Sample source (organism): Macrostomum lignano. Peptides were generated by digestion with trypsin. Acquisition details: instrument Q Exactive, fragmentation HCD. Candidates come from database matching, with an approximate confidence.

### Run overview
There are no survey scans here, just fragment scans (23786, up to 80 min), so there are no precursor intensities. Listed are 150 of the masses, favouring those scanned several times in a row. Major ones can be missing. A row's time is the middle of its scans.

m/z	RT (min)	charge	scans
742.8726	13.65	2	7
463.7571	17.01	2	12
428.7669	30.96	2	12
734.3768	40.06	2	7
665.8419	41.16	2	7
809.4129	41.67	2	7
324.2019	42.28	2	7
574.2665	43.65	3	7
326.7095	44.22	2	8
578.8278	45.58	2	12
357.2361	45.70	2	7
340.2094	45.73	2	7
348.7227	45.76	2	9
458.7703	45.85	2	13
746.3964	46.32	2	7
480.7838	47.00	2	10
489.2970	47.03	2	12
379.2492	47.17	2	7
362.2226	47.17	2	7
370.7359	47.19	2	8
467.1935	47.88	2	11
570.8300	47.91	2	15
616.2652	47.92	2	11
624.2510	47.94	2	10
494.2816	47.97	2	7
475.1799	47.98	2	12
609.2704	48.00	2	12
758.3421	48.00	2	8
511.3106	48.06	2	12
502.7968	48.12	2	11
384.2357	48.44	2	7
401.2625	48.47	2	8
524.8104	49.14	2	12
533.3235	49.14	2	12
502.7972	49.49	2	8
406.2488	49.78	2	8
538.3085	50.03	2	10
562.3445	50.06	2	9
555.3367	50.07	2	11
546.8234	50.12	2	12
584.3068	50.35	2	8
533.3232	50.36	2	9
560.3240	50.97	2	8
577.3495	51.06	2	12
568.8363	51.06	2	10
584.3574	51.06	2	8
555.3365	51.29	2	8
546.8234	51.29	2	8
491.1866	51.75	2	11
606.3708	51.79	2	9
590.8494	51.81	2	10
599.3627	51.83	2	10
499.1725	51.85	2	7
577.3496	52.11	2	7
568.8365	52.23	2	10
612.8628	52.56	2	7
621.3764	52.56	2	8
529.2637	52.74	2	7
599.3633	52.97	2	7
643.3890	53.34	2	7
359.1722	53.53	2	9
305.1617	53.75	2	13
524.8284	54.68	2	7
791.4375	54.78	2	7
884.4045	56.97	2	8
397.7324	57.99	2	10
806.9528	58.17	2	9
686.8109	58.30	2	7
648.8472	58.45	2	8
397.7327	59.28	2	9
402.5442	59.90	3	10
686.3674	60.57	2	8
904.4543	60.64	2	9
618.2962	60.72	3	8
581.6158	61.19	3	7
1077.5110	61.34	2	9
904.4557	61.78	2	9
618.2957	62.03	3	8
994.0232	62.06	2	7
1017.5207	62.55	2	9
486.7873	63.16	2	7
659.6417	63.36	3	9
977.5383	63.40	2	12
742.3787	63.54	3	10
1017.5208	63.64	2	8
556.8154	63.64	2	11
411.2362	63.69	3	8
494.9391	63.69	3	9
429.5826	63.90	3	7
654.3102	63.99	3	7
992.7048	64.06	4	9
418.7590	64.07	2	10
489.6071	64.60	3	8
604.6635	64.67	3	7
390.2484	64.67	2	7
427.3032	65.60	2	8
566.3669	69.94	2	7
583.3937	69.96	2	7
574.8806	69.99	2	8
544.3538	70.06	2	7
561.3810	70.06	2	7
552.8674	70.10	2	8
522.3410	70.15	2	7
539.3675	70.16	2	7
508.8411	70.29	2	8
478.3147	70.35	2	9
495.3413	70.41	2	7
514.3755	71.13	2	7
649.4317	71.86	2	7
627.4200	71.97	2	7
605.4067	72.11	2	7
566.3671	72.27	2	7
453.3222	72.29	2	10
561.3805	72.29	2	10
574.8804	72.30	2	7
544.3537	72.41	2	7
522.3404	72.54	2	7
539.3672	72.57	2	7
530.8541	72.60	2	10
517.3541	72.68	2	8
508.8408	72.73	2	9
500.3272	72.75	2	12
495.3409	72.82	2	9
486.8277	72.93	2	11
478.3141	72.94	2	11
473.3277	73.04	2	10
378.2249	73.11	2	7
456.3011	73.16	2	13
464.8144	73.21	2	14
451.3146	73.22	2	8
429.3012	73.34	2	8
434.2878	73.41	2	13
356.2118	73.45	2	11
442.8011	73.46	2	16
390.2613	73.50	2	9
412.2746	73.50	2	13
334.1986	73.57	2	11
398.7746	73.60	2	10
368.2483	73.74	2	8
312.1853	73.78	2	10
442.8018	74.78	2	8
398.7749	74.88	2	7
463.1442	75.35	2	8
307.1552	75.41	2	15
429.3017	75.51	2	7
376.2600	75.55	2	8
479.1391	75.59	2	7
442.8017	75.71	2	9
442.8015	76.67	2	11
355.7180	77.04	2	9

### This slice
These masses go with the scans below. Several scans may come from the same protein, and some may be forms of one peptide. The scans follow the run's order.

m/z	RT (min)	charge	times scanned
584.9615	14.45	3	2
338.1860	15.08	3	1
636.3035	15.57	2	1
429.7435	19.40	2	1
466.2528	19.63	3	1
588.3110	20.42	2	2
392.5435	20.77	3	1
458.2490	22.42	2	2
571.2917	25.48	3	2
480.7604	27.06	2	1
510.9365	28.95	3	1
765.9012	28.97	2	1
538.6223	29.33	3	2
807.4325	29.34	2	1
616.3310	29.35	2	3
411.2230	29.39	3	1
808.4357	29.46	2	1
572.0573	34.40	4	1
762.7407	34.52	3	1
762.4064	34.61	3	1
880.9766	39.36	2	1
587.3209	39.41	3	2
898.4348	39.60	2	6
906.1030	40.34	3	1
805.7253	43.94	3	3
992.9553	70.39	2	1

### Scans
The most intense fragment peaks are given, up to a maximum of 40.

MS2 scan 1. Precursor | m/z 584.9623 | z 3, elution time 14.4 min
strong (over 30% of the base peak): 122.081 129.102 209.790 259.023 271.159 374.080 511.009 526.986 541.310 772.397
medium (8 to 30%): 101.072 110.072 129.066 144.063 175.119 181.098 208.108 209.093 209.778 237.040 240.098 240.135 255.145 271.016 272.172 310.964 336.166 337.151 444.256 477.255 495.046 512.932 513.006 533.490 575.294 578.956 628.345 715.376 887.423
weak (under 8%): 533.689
ID: QPQKQQQDGSSPTAPR (0.99)
Peaks accounted for: 175.12 (y1), 272.17 (y2), 444.26 (y4), 541.31 (y5), 271.16 (y5^2), 628.35 (y6), 715.38 (y7), 772.40 (y8), 887.42 (y9), 255.15 (y2-NH3), 208.11 (b2-H2O), 209.09 (b2-NH3), 336.17 (b3-H2O), 337.15 (b3-NH3), 101.07 (a1), 578.96 (parent-H2O^3)

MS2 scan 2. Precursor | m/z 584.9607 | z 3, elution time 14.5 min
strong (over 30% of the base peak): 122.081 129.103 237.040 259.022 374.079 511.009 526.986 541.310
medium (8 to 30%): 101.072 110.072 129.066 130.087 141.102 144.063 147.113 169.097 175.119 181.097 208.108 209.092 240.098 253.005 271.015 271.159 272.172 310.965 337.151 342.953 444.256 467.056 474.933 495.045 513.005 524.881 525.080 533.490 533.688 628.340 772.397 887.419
Same precursor as scan 1 and at about the same time. Recurring here: scan 1's y1, y2, y4, y5, y5^2, y6, y8 and y9.
ID: QPQKQQQDGSSPTAPR (0.90)
Peaks accounted for: 175.12 (y1), 272.17 (y2), 444.26 (y4), 541.31 (y5), 271.16 (y5^2), 628.34 (y6), 772.40 (y8), 887.42 (y9), 208.11 (b2-H2O), 209.09 (b2-NH3), 337.15 (b3-NH3), 101.07 (a1)

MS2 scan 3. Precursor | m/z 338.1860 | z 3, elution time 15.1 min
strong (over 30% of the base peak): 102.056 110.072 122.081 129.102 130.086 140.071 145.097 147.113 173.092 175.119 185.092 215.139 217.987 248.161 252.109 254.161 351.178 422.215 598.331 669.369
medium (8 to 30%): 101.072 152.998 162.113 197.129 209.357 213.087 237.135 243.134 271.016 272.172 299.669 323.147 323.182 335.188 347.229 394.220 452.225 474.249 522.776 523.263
ID: IETAGGHVTK (0.99)
Peaks accounted for: 147.11 (y1), 248.16 (y2), 347.23 (y3), 598.33 (y6), 299.67 (y6^2), 669.37 (y7), 335.19 (y7^2), 243.13 (b2), 129.10 (y1-H2O), 130.09 (y1-NH3), 215.14 (a2), 252.11 (int(GGH)), 323.15 (int(AGGH)), 351.18 (int(GGHV)), 102.06 (imm(E)), 110.07 (imm(H))

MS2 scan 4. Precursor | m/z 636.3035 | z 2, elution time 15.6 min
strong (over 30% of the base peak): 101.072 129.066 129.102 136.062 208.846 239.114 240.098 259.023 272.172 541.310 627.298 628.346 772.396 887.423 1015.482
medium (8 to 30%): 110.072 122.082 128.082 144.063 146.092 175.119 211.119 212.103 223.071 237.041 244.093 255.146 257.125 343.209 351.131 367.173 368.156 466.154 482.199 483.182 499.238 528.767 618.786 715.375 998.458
Against scan 2, this peptide measures about 481.27 Da lighter. Shared peaks include that scan's y1, y2, y5, y6, y8 and y9.
ID: QQQDGSSPTAPR (0.99)
Peaks accounted for: 175.12 (y1), 272.17 (y2), 343.21 (y3), 541.31 (y5), 628.35 (y6), 715.38 (y7), 772.40 (y8), 887.42 (y9), 1015.48 (y10), 257.13 (b2), 255.15 (y2-NH3), 998.46 (y10-NH3), 499.24 (y10-H2O^2), 239.11 (b2-H2O), 240.10 (b2-NH3), 367.17 (b3-H2O), 368.16 (b3-NH3), 482.20 (b4-H2O), 483.18 (b4-NH3), 101.07 (a1), 627.30 (parent-H2O^2), 244.09 (int(QD))

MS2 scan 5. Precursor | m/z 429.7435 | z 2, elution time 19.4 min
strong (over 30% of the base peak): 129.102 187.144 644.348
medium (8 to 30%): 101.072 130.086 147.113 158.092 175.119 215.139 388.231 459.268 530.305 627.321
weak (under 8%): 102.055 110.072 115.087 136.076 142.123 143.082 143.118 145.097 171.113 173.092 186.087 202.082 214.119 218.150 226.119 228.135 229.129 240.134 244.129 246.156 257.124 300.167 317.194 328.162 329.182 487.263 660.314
ID: TINAAAAAR (0.99)
Peaks accounted for: 175.12 (y1), 246.16 (y2), 317.19 (y3), 388.23 (y4), 459.27 (y5), 530.31 (y6), 644.35 (y7), 215.14 (b2), 329.18 (b3), 158.09 (y1-NH3), 229.13 (y2-NH3), 300.17 (y3-NH3), 627.32 (y7-NH3), 187.14 (a2), 115.09 (int(AA-CO)), 143.08 (int(AA)), 186.09 (int(NA)), 214.12 (int(AAA)), 228.14 (int(IN)), 257.12 (int(NAA)), 328.16 (int(NAAA))

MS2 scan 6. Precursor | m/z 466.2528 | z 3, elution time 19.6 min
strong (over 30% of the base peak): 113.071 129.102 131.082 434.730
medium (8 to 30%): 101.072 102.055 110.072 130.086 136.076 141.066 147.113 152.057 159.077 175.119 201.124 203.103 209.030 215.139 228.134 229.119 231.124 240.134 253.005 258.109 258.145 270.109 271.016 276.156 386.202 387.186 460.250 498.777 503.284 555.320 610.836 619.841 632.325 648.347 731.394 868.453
ID: GTELKHVEVQEK (0.99)
Peaks accounted for: 147.11 (y1), 276.16 (y2), 503.28 (y4), 632.33 (y5), 731.39 (y6), 868.45 (y7), 434.73 (y7^2), 498.78 (y8^2), 555.32 (y9^2), 619.84 (y10^2), 159.08 (b2), 129.10 (y1-H2O), 130.09 (y1-NH3), 258.15 (y2-H2O), 386.20 (y3-H2O), 387.19 (y3-NH3), 610.84 (y10-H2O^2), 141.07 (b2-H2O), 270.11 (b3-H2O), 648.35 (b6-H2O), 131.08 (a2), 460.25 (parent-H2O^3), 201.12 (int(VE-CO)), 228.13 (int(VQ)), 229.12 (int(VE)), 258.11 (int(QE)), 101.07 (imm(Q)), 102.06 (imm(E)), 110.07 (imm(H))

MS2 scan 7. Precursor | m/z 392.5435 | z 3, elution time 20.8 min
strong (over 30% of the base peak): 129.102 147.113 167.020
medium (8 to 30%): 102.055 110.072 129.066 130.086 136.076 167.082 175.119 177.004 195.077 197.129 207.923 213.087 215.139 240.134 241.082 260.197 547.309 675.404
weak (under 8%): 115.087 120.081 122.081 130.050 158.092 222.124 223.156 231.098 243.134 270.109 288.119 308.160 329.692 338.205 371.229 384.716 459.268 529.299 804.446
ID: EEIEKGTELK (0.99)
Peaks accounted for: 147.11 (y1), 260.20 (y2), 547.31 (y5), 675.40 (y6), 338.21 (y6^2), 804.45 (y7), 459.27 (y8^2), 129.10 (y1-H2O), 130.09 (y1-NH3), 371.23 (y3-H2O), 529.30 (y5-H2O), 329.69 (y6-NH3^2), 241.08 (b2-H2O), 102.06 (a1), 231.10 (a2), 270.11 (int(GTE-H2O)), 288.12 (int(GTE))

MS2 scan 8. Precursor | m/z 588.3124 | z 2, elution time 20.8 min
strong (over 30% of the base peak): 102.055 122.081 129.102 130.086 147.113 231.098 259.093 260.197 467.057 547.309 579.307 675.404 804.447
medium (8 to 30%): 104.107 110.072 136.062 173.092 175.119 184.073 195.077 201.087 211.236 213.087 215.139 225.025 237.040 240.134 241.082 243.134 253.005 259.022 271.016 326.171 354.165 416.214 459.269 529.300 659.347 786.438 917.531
Same neutral mass as scan 7, at another charge and at about the same time. The peaks in common include that scan's y1, y2, y5, y6, y7 and y8^2.
ID: EEIEKGTELK (0.99)
Peaks accounted for: 147.11 (y1), 260.20 (y2), 547.31 (y5), 675.40 (y6), 804.45 (y7), 917.53 (y8), 459.27 (y8^2), 259.09 (b2), 129.10 (y1-H2O), 130.09 (y1-NH3), 529.30 (y5-H2O), 786.44 (y7-H2O), 241.08 (b2-H2O), 354.17 (b3-H2O), 102.06 (a1), 231.10 (a2), 579.31 (parent-H2O^2), 215.14 (int(EI-CO)), 243.13 (int(EI)), 416.21 (int(EKGT))

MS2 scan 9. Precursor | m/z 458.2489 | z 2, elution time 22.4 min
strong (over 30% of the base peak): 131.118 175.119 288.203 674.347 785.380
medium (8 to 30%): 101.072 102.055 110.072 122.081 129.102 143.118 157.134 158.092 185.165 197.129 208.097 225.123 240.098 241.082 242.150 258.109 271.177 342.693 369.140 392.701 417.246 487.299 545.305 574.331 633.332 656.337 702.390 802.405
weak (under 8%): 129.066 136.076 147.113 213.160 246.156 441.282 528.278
ID: LQEQELR (0.98)
Peaks accounted for: 175.12 (y1), 288.20 (y2), 417.25 (y3), 545.31 (y4), 674.35 (y5), 802.41 (y6), 242.15 (b2), 158.09 (y1-NH3), 271.18 (y2-NH3), 528.28 (y4-NH3), 656.34 (y5-H2O), 785.38 (y6-NH3), 392.70 (y6-H2O^2), 225.12 (b2-NH3), 240.10 (int(QE-H2O)), 258.11 (int(QE)), 101.07 (imm(Q)), 102.06 (imm(E))

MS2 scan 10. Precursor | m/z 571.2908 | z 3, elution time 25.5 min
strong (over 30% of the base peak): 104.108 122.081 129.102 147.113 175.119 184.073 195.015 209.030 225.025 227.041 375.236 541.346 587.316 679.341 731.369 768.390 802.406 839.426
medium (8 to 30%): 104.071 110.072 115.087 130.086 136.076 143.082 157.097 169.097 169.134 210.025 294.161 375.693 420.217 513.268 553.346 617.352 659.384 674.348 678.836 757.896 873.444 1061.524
ID: KEPSAPSAAAAGSPDSLR (0.99)
Peaks accounted for: 175.12 (y1), 375.24 (y3), 587.32 (y5), 294.16 (y5^2), 674.35 (y6), 731.37 (y7), 802.41 (y8), 873.44 (y9), 679.34 (y15^2), 513.27 (b5), 768.39 (b8), 839.43 (b9), 420.22 (b9^2), 169.10 (b3-H2O^2), 375.69 (b8-H2O^2)

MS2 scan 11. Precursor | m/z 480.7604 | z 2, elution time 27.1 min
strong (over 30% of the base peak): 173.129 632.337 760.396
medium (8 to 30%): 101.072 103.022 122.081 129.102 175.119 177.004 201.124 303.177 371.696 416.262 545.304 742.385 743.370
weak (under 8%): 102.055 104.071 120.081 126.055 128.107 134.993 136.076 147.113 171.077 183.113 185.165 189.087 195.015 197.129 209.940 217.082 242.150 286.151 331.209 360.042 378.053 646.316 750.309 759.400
ID: SLQSEIQR (0.99)
Peaks accounted for: 175.12 (y1), 303.18 (y2), 416.26 (y3), 545.30 (y4), 632.34 (y5), 760.40 (y6), 201.12 (b2), 286.15 (y2-NH3), 742.39 (y6-H2O), 743.37 (y6-NH3), 371.70 (y6-H2O^2), 183.11 (b2-H2O), 173.13 (a2), 189.09 (int(SE-CO)), 217.08 (int(SE)), 242.15 (int(LQ)), 101.07 (imm(Q)), 102.06 (imm(E))

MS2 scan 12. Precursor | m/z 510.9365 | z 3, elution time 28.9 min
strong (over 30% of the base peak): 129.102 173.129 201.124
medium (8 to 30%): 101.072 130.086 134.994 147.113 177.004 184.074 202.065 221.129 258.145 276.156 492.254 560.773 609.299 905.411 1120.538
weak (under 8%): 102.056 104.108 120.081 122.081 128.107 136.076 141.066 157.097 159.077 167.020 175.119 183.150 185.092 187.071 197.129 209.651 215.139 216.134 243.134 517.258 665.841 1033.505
ID: TVLPSKEEIEEEK (0.99)
Peaks accounted for: 147.11 (y1), 276.16 (y2), 905.41 (y7), 1033.51 (y8), 517.26 (y8^2), 1120.54 (y9), 560.77 (y9^2), 609.30 (y10^2), 665.84 (y11^2), 201.12 (b2), 129.10 (y1-H2O), 130.09 (y1-NH3), 258.15 (y2-H2O), 173.13 (a2), 157.10 (int(PS-CO)), 185.09 (int(PS)), 215.14 (int(EI-CO)), 216.13 (int(SK)), 243.13 (int(EI)), 102.06 (imm(E))

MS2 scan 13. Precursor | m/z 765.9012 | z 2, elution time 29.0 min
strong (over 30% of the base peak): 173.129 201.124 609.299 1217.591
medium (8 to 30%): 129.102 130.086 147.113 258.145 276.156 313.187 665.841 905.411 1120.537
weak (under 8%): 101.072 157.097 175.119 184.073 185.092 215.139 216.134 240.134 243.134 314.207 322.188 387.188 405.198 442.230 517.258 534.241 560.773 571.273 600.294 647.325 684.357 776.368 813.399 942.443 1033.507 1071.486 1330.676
Same neutral mass as scan 12, at another charge and at about the same time. Shared peaks include that scan's y2, y7, y8, y8^2, y9, y9^2, y10^2 and y11^2.
ID: TVLPSKEEIEEEK (0.99)
Peaks accounted for: 147.11 (y1), 276.16 (y2), 405.20 (y3), 534.24 (y4), 647.33 (y5), 776.37 (y6), 905.41 (y7), 1033.51 (y8), 517.26 (y8^2), 1120.54 (y9), 560.77 (y9^2), 1217.59 (y10), 609.30 (y10^2), 1330.68 (y11), 665.84 (y11^2), 201.12 (b2), 314.21 (b3), 129.10 (y1-H2O), 130.09 (y1-NH3), 258.15 (y2-H2O), 387.19 (y3-H2O), 600.29 (y10-H2O^2), 173.13 (a2), 157.10 (int(PS-CO)), 185.09 (int(PS)), 215.14 (int(EI-CO)), 216.13 (int(SK)), 243.13 (int(EI)), 313.19 (int(PSK)), 442.23 (int(PSKE)), 571.27 (int(PSKEE)), 684.36 (int(PSKEEI))

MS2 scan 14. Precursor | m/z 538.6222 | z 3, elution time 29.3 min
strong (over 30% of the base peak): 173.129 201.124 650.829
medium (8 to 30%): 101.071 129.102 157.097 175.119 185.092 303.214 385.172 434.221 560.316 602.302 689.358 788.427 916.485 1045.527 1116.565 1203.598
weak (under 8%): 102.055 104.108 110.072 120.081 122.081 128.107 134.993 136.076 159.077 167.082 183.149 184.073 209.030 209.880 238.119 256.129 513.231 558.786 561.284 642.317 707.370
ID: TVLPSAEQVEQEKR (0.99)
Peaks accounted for: 175.12 (y1), 303.21 (y2), 560.32 (y4), 689.36 (y5), 788.43 (y6), 916.49 (y7), 1045.53 (y8), 1116.57 (y9), 558.79 (y9^2), 1203.60 (y10), 602.30 (y10^2), 650.83 (y11^2), 434.22 (y11^3), 707.37 (y12^2), 201.12 (b2), 642.32 (y11-NH3^2), 173.13 (a2), 157.10 (int(PS-CO)), 159.08 (int(SA)), 167.08 (int(PS-H2O)), 185.09 (int(PS)), 238.12 (int(PSA-H2O)), 256.13 (int(PSA)), 385.17 (int(PSAE)), 513.23 (int(PSAEQ)), 101.07 (imm(Q)), 102.06 (imm(E))

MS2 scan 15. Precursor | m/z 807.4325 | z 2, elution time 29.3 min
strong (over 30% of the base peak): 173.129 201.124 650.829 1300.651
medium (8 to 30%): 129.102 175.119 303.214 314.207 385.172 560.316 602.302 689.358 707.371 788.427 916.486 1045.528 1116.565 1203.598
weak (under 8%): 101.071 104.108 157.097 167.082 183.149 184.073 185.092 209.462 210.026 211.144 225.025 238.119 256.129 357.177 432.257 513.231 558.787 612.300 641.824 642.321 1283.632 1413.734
Same neutral mass as scan 14, in a different charge state and at about the same time. Shared peaks include that scan's y7, y8, y9, y9^2, y10, y10^2, y11^2 and y12^2.
ID: TVLPSAEQVEQEKR (0.99)
Peaks accounted for: 175.12 (y1), 303.21 (y2), 432.26 (y3), 560.32 (y4), 689.36 (y5), 788.43 (y6), 916.49 (y7), 1045.53 (y8), 1116.57 (y9), 558.79 (y9^2), 1203.60 (y10), 602.30 (y10^2), 1300.65 (y11), 650.83 (y11^2), 1413.73 (y12), 707.37 (y12^2), 201.12 (b2), 314.21 (b3), 1283.63 (y11-NH3), 641.82 (y11-H2O^2), 642.32 (y11-NH3^2), 173.13 (a2), 157.10 (int(PS-CO)), 167.08 (int(PS-H2O)), 183.15 (int(LP-CO)), 185.09 (int(PS)), 211.14 (int(LP)), 238.12 (int(PSA-H2O)), 256.13 (int(PSA)), 357.18 (int(EQV)), 385.17 (int(PSAE)), 513.23 (int(PSAEQ)), 612.30 (int(PSAEQV)), 101.07 (imm(Q))

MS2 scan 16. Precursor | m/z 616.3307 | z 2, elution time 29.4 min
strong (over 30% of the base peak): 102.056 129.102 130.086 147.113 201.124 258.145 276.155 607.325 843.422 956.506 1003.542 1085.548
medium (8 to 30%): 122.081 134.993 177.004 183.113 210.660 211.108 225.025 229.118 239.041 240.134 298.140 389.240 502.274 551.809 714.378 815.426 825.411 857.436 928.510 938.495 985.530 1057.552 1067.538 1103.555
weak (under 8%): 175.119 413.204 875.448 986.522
ID: EVSLREEIEK (0.99)
Peaks accounted for: 147.11 (y1), 276.16 (y2), 389.24 (y3), 1003.54 (y8), 502.27 (y8^2), 551.81 (y9^2), 229.12 (b2), 714.38 (b6), 843.42 (b7), 956.51 (b8), 1085.55 (b9), 129.10 (y1-H2O), 130.09 (y1-NH3), 258.15 (y2-H2O), 985.53 (y8-H2O), 986.52 (y8-NH3), 211.11 (b2-H2O), 298.14 (b3-H2O), 825.41 (b7-H2O), 413.20 (b7-H2O^2), 938.50 (b8-H2O), 1067.54 (b9-H2O), 102.06 (a1), 201.12 (a2), 815.43 (a7), 928.51 (a8), 1057.55 (a9), 607.33 (parent-H2O^2)

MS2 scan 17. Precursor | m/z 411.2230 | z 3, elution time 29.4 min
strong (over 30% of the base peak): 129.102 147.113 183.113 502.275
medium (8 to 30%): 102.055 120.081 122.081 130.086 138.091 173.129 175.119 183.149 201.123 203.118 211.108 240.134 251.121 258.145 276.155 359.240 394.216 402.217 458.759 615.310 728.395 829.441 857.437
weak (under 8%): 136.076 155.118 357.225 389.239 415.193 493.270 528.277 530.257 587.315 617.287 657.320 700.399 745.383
Same neutral mass as scan 16, at another charge and at about the same time. Shared peaks include scan 16's y1, y2, y3 and y8^2.
ID: EVSLREEIEK (0.99)
Peaks accounted for: 147.11 (y1), 276.16 (y2), 389.24 (y3), 402.22 (y6^2), 458.76 (y7^2), 502.28 (y8^2), 129.10 (y1-H2O), 130.09 (y1-NH3), 258.15 (y2-H2O), 493.27 (y8-H2O^2), 211.11 (b2-H2O), 102.06 (a1), 201.12 (a2), 357.23 (int(SLR)), 415.19 (int(REE)), 528.28 (int(LREE))

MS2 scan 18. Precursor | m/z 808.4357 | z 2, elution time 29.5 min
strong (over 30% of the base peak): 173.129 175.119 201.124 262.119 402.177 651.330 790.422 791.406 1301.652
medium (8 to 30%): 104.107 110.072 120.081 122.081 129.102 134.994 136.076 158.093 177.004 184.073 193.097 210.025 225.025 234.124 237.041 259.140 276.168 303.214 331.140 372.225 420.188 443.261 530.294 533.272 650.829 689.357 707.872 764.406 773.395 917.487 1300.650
ID: TVLPSAEQVEQEKR isolated at M+2 (0.70) / something else (0.30)
Peaks accounted for: 175.12 (y1), 303.21 (y2), 689.36 (y5), 1300.65 (y11), 650.83 (y11^2), 201.12 (b2), 158.09 (y1-NH3), 173.13 (a2), 651.33 (y11^2 isotope), 1301.65 (y11 isotope)

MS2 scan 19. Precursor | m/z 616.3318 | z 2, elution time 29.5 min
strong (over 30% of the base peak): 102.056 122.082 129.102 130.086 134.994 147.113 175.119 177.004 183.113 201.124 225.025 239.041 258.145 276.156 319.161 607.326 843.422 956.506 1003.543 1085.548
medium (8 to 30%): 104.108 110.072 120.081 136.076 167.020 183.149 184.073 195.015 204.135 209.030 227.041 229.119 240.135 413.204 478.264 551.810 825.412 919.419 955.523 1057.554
Same precursor as scan 16 and at about the same time. The peaks in common include that scan's b2, b7, b8, b9, y1, y2, y8 and y9^2.
ID: EVSLREEIEK (0.99)
Peaks accounted for: 147.11 (y1), 276.16 (y2), 1003.54 (y8), 551.81 (y9^2), 229.12 (b2), 843.42 (b7), 956.51 (b8), 1085.55 (b9), 129.10 (y1-H2O), 130.09 (y1-NH3), 258.15 (y2-H2O), 825.41 (b7-H2O), 102.06 (a1), 201.12 (a2), 1057.55 (a9), 607.33 (parent-H2O^2)

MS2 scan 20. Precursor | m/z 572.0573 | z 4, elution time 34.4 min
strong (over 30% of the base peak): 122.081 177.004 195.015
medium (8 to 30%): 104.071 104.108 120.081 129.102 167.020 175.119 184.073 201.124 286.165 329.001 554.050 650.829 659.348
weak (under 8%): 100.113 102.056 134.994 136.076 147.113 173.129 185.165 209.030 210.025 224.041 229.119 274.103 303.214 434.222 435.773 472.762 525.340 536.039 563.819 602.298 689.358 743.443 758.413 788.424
Relative to scan 15, this peptide measures about 671.35 Da heavier. The peaks in common include that scan's y1, y2, y5, y6, y10^2 and y11^2.
ID: VESLDKTVLPSAEQVEQEKR (0.90)
Peaks accounted for: 175.12 (y1), 303.21 (y2), 689.36 (y5), 788.42 (y6), 602.30 (y10^2), 650.83 (y11^2), 434.22 (y11^3), 229.12 (b2), 201.12 (a2), 102.06 (imm(E))

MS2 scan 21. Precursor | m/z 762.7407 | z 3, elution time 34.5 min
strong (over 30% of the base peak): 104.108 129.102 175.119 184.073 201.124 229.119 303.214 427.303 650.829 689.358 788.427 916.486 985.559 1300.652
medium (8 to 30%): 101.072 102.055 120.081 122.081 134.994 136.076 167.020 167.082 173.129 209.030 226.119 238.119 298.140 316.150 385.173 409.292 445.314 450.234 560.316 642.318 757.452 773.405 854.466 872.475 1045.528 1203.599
ID: VESLDKTVLPSAEQVEQEKR isolated at M+1 (0.99)
Peaks accounted for: 175.12 (y1), 303.21 (y2), 560.32 (y4), 689.36 (y5), 788.43 (y6), 916.49 (y7), 1045.53 (y8), 1203.60 (y10), 1300.65 (y11), 650.83 (y11^2), 229.12 (b2), 316.15 (b3), 773.41 (b7), 872.48 (b8), 985.56 (b9), 450.23 (y7-NH3^2), 642.32 (y11-NH3^2), 298.14 (b3-H2O), 854.47 (b8-H2O), 201.12 (a2), 385.17 (int(PSAE)), 101.07 (imm(Q)), 102.06 (imm(E))

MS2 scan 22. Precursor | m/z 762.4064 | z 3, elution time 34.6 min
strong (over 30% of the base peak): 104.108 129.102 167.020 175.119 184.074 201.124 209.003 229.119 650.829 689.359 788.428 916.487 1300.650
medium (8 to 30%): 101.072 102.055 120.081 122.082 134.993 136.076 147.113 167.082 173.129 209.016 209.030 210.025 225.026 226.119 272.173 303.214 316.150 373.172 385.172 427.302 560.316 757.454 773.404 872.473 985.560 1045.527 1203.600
The same neutral mass as scan 20, at another charge and at about the same time. Shared peaks include scan 20's b2, y1, y2, y5, y6 and y11^2.
ID: VESLDKTVLPSAEQVEQEKR (0.99)
Peaks accounted for: 175.12 (y1), 303.21 (y2), 560.32 (y4), 689.36 (y5), 788.43 (y6), 916.49 (y7), 1045.53 (y8), 1203.60 (y10), 1300.65 (y11), 650.83 (y11^2), 229.12 (b2), 316.15 (b3), 773.40 (b7), 872.47 (b8), 985.56 (b9), 201.12 (a2), 385.17 (int(PSAE)), 101.07 (imm(Q)), 102.06 (imm(E))

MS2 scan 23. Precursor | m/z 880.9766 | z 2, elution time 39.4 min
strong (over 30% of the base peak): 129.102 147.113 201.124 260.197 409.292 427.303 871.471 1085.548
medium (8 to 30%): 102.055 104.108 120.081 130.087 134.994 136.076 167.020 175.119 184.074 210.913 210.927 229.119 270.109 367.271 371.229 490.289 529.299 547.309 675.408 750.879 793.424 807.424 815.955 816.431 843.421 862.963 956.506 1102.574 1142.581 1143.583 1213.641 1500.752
ID: EVSLREEIEKGTELK isolated at M+1 (0.99)
Peaks accounted for: 147.11 (y1), 260.20 (y2), 490.29 (y4), 547.31 (y5), 675.41 (y6), 815.96 (y14^2), 229.12 (b2), 843.42 (b7), 956.51 (b8), 1085.55 (b9), 1213.64 (b10), 1500.75 (b13), 750.88 (b13^2), 807.42 (b14^2), 129.10 (y1-H2O), 130.09 (y1-NH3), 371.23 (y3-H2O), 529.30 (y5-H2O), 102.06 (a1), 201.12 (a2), 871.47 (parent-H2O^2)

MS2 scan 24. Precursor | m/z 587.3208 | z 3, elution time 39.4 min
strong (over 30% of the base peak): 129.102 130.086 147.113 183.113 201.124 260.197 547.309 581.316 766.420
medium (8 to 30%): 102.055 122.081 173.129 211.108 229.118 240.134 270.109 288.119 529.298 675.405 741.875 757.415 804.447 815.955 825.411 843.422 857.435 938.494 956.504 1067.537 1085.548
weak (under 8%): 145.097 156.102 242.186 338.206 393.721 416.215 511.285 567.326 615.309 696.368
Compared with scan 19, the neutral mass is about 528.29 Da heavier. The peaks in common include scan 19's b2, b7, b8, b9 and y1. Shifted by that mass, divided by the ion's charge: scan 19's y2 to 804.45 (y7 here), y9^2 to 815.96 (y14^2 here).
ID: EVSLREEIEKGTELK (0.99)
Peaks accounted for: 147.11 (y1), 260.20 (y2), 547.31 (y5), 675.41 (y6), 338.21 (y6^2), 804.45 (y7), 766.42 (y13^2), 511.29 (y13^3), 815.96 (y14^2), 229.12 (b2), 843.42 (b7), 956.50 (b8), 1085.55 (b9), 129.10 (y1-H2O), 130.09 (y1-NH3), 242.19 (y2-H2O), 529.30 (y5-H2O), 393.72 (y7-H2O^2), 757.42 (y13-H2O^2), 211.11 (b2-H2O), 567.33 (b5-H2O), 696.37 (b6-H2O), 825.41 (b7-H2O), 938.49 (b8-H2O), 1067.54 (b9-H2O), 741.88 (b13-H2O^2), 102.06 (a1), 201.12 (a2), 581.32 (parent-H2O^3), 270.11 (int(GTE-H2O)), 288.12 (int(GTE)), 416.22 (int(EKGT))

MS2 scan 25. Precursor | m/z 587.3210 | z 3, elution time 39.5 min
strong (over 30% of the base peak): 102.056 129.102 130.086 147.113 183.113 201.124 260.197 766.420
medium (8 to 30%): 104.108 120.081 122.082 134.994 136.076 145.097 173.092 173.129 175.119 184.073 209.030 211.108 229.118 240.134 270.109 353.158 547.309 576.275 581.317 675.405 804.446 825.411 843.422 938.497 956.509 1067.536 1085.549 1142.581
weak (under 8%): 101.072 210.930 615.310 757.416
The same precursor as scan 24 and at about the same time. Shared peaks include scan 24's b8, b9, y1, y2, y5, y6, y7 and y13^2.
ID: EVSLREEIEKGTELK (0.99)
Peaks accounted for: 147.11 (y1), 260.20 (y2), 547.31 (y5), 675.41 (y6), 804.45 (y7), 766.42 (y13^2), 229.12 (b2), 843.42 (b7), 956.51 (b8), 1085.55 (b9), 129.10 (y1-H2O), 130.09 (y1-NH3), 757.42 (y13-H2O^2), 211.11 (b2-H2O), 825.41 (b7-H2O), 938.50 (b8-H2O), 1067.54 (b9-H2O), 102.06 (a1), 201.12 (a2), 581.32 (parent-H2O^3)

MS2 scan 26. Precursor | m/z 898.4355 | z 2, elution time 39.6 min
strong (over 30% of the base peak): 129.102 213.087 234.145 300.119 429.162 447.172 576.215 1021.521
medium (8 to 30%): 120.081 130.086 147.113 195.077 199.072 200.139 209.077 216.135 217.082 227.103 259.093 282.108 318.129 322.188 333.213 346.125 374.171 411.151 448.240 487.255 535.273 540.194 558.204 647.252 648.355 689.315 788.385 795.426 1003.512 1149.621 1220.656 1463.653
ID: [+42.0106]-STSEEAKPEFLSDVSK (0.99)
Peaks accounted for: 147.11 (y1), 234.15 (y2), 333.21 (y3), 448.24 (y4), 535.27 (y5), 648.36 (y6), 795.43 (y7), 1021.52 (y9), 1149.62 (y10), 1220.66 (y11), 318.13 (b3), 447.17 (b4), 576.22 (b5), 647.25 (b6), 1463.65 (b13), 129.10 (y1-H2O), 130.09 (y1-NH3), 216.14 (y2-H2O), 1003.51 (y9-H2O), 213.09 (b2-H2O), 300.12 (b3-H2O), 429.16 (b4-H2O), 558.20 (b5-H2O), 199.07 (int(SE-H2O)), 200.14 (int(AK)), 217.08 (int(SE)), 227.10 (int(PE)), 259.09 (int(EE)), 346.13 (int(SEE)), 374.17 (int(PEF)), 487.26 (int(PEFL)), 689.32 (int(PEFLSD)), 120.08 (imm(F))

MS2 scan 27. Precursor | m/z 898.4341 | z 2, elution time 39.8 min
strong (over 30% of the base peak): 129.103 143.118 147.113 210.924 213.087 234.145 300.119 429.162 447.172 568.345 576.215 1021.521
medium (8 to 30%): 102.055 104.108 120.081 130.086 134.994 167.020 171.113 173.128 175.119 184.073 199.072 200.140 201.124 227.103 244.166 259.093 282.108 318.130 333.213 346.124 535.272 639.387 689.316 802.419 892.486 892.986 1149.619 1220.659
Same precursor as scan 26 and at about the same time. Recurring here: that scan's b5, y1, y2, y3, y5, y9, y10 and y11.
ID: [+42.0106]-STSEEAKPEFLSDVSK (0.99)
Peaks accounted for: 147.11 (y1), 234.15 (y2), 333.21 (y3), 535.27 (y5), 1021.52 (y9), 1149.62 (y10), 1220.66 (y11), 318.13 (b3), 447.17 (b4), 576.22 (b5), 129.10 (y1-H2O), 130.09 (y1-NH3), 213.09 (b2-H2O), 300.12 (b3-H2O), 429.16 (b4-H2O), 102.06 (a1), 173.13 (int(LS-CO)), 200.14 (int(AK)), 201.12 (int(LS)), 227.10 (int(PE)), 259.09 (int(EE)), 346.12 (int(SEE)), 689.32 (int(PEFLSD)), 120.08 (imm(F))

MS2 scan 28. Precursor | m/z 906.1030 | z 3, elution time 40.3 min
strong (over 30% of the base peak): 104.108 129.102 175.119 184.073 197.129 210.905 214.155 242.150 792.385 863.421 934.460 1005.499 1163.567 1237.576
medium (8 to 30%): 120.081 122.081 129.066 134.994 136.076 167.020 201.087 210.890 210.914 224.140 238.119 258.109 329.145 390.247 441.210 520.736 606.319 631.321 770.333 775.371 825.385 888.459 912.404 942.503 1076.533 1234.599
ID: QLPSAGQEAEAAAGAEASAAAAGESESKR isolated at M+1 (0.90)
Peaks accounted for: 175.12 (y1), 390.25 (y3), 606.32 (y5), 792.39 (y7), 863.42 (y8), 934.46 (y9), 1005.50 (y10), 1076.53 (y11), 1163.57 (y12), 1234.60 (y13), 1237.58 (y27^2), 825.39 (y27^3), 242.15 (b2), 224.14 (b2-H2O), 214.16 (a2), 129.07 (int(AG)), 201.09 (int(EA)), 258.11 (int(QE)), 329.15 (int(QEA)), 441.21 (int(PSAGQ))

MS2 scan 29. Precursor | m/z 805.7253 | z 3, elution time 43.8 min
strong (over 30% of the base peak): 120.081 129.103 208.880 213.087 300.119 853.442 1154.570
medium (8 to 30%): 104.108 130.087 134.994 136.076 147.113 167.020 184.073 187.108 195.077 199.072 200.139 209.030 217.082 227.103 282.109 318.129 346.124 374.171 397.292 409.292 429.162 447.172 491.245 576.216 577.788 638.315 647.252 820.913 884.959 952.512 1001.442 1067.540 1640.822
Relative to scan 26, this peptide measures about 619.30 Da heavier. Recurring here: that scan's b3, b4, b5, b6 and y1. Shifted by that mass: scan 26's y2 to 853.44 (y7 here), y3 to 952.51 (y8 here), y4 to 1067.54 (y9 here), y5 to 1154.57 (y10 here), y9 to 1640.82 (y14 here).
ID: [+42.0106]-STSEEAKPEFLSDVSKFNTEK (0.99)
Peaks accounted for: 147.11 (y1), 491.25 (y4), 638.32 (y5), 853.44 (y7), 952.51 (y8), 1067.54 (y9), 1154.57 (y10), 577.79 (y10^2), 1640.82 (y14), 820.91 (y14^2), 884.96 (y15^2), 318.13 (b3), 447.17 (b4), 576.22 (b5), 647.25 (b6), 1001.44 (b9), 129.10 (y1-H2O), 130.09 (y1-NH3), 213.09 (b2-H2O), 300.12 (b3-H2O), 429.16 (b4-H2O), 187.11 (int(VS)), 199.07 (int(SE-H2O)), 200.14 (int(AK)), 217.08 (int(SE)), 227.10 (int(PE)), 346.12 (int(SEE)), 374.17 (int(PEF)), 120.08 (imm(F))

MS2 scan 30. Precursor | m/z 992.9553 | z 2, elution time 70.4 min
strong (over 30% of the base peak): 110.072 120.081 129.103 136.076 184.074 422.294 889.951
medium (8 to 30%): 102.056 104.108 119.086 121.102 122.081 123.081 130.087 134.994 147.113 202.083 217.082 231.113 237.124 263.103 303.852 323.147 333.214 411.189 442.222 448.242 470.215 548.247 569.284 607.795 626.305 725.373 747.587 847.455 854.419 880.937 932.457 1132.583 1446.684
ID: none found

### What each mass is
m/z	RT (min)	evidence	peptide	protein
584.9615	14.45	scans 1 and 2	QPQKQQQDGSSPTAPR	MSP domain-containing protein (A0A1I8J0K3)
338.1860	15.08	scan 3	IETAGGHVTK	protein-serine/threonine phosphatase (A0A1I8G7B0)
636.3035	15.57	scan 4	QQQDGSSPTAPR	MSP domain-containing protein (A0A1I8J0K3)
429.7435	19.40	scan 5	TINAAAAAR	protein-serine/threonine phosphatase (A0A1I8G7B0)
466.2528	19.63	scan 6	GTELKHVEVQEK	Thymosin beta (A0A267DFY6)
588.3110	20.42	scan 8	EEIEKGTELK	Thymosin beta (A0A267DFY6)
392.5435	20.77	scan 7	EEIEKGTELK	Thymosin beta (A0A267DFY6)
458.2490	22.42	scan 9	LQEQELR	MSP domain-containing protein (A0A1I8J0K3)
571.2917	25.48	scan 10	KEPSAPSAAAAGSPDSLR	MSP domain-containing protein (A0A1I8J0K3)
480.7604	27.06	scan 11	SLQSEIQR	MSP domain-containing protein (A0A1I8J0K3)
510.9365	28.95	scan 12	TVLPSKEEIEEEK	Thymosin beta (A0A267DFY6)
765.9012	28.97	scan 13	TVLPSKEEIEEEK	Thymosin beta (A0A267DFY6)
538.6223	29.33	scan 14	TVLPSAEQVEQEKR	Thymosin beta (A0A267DFY6)
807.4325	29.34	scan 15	TVLPSAEQVEQEKR	Thymosin beta (A0A267DFY6)
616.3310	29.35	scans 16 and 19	EVSLREEIEK	Thymosin beta (A0A267DFY6)
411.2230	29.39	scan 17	EVSLREEIEK	Thymosin beta (A0A267DFY6)
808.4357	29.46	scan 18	TVLPSAEQVEQEKR isolated at M+2 (uncertain)	Thymosin beta (A0A267DFY6), if the peptide is right
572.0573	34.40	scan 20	VESLDKTVLPSAEQVEQEKR	Thymosin beta (A0A267DFY6)
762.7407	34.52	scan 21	VESLDKTVLPSAEQVEQEKR isolated at M+1	Thymosin beta (A0A267DFY6)
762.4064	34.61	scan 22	VESLDKTVLPSAEQVEQEKR	Thymosin beta (A0A267DFY6)
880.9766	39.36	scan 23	EVSLREEIEKGTELK isolated at M+1	Thymosin beta (A0A267DFY6)
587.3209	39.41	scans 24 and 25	EVSLREEIEKGTELK	Thymosin beta (A0A267DFY6)
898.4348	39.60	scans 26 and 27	[+42.0106]-STSEEAKPEFLSDVSK	Thymosin beta (A0A267DFY6)
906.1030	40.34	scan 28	QLPSAGQEAEAAAGAEASAAAAGESESKR isolated at M+1	protein-serine/threonine phosphatase (A0A1I8G7B0)
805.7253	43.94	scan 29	[+42.0106]-STSEEAKPEFLSDVSKFNTEK	Thymosin beta (A0A267DFY6)
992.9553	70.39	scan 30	no label	-

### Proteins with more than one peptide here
- Scans 1, 2, 4, 9, 10 and 11: 5 peptides of MSP domain-containing protein (A0A1I8J0K3). These scans cover residues 163-204 and 212-218 of its 501 residues.
- Scans 3, 5 and 28: 3 peptides of protein-serine/threonine phosphatase (A0A1I8G7B0). These scans cover residues 158-166, 368-377 and 508-536 of its 540 residues.
- Scans 6, 7, 8, 12, 13, 14, 15, 16, 17, 19, 20, 21, 22, 23, 24, 25, 26, 27 and 29: 9 peptides of Thymosin beta (BOX15_Mlig016979g1, A0A267DFY6). These scans cover residues 2-22 and 26-80 of its 89 residues. Scan 18 may belong here too.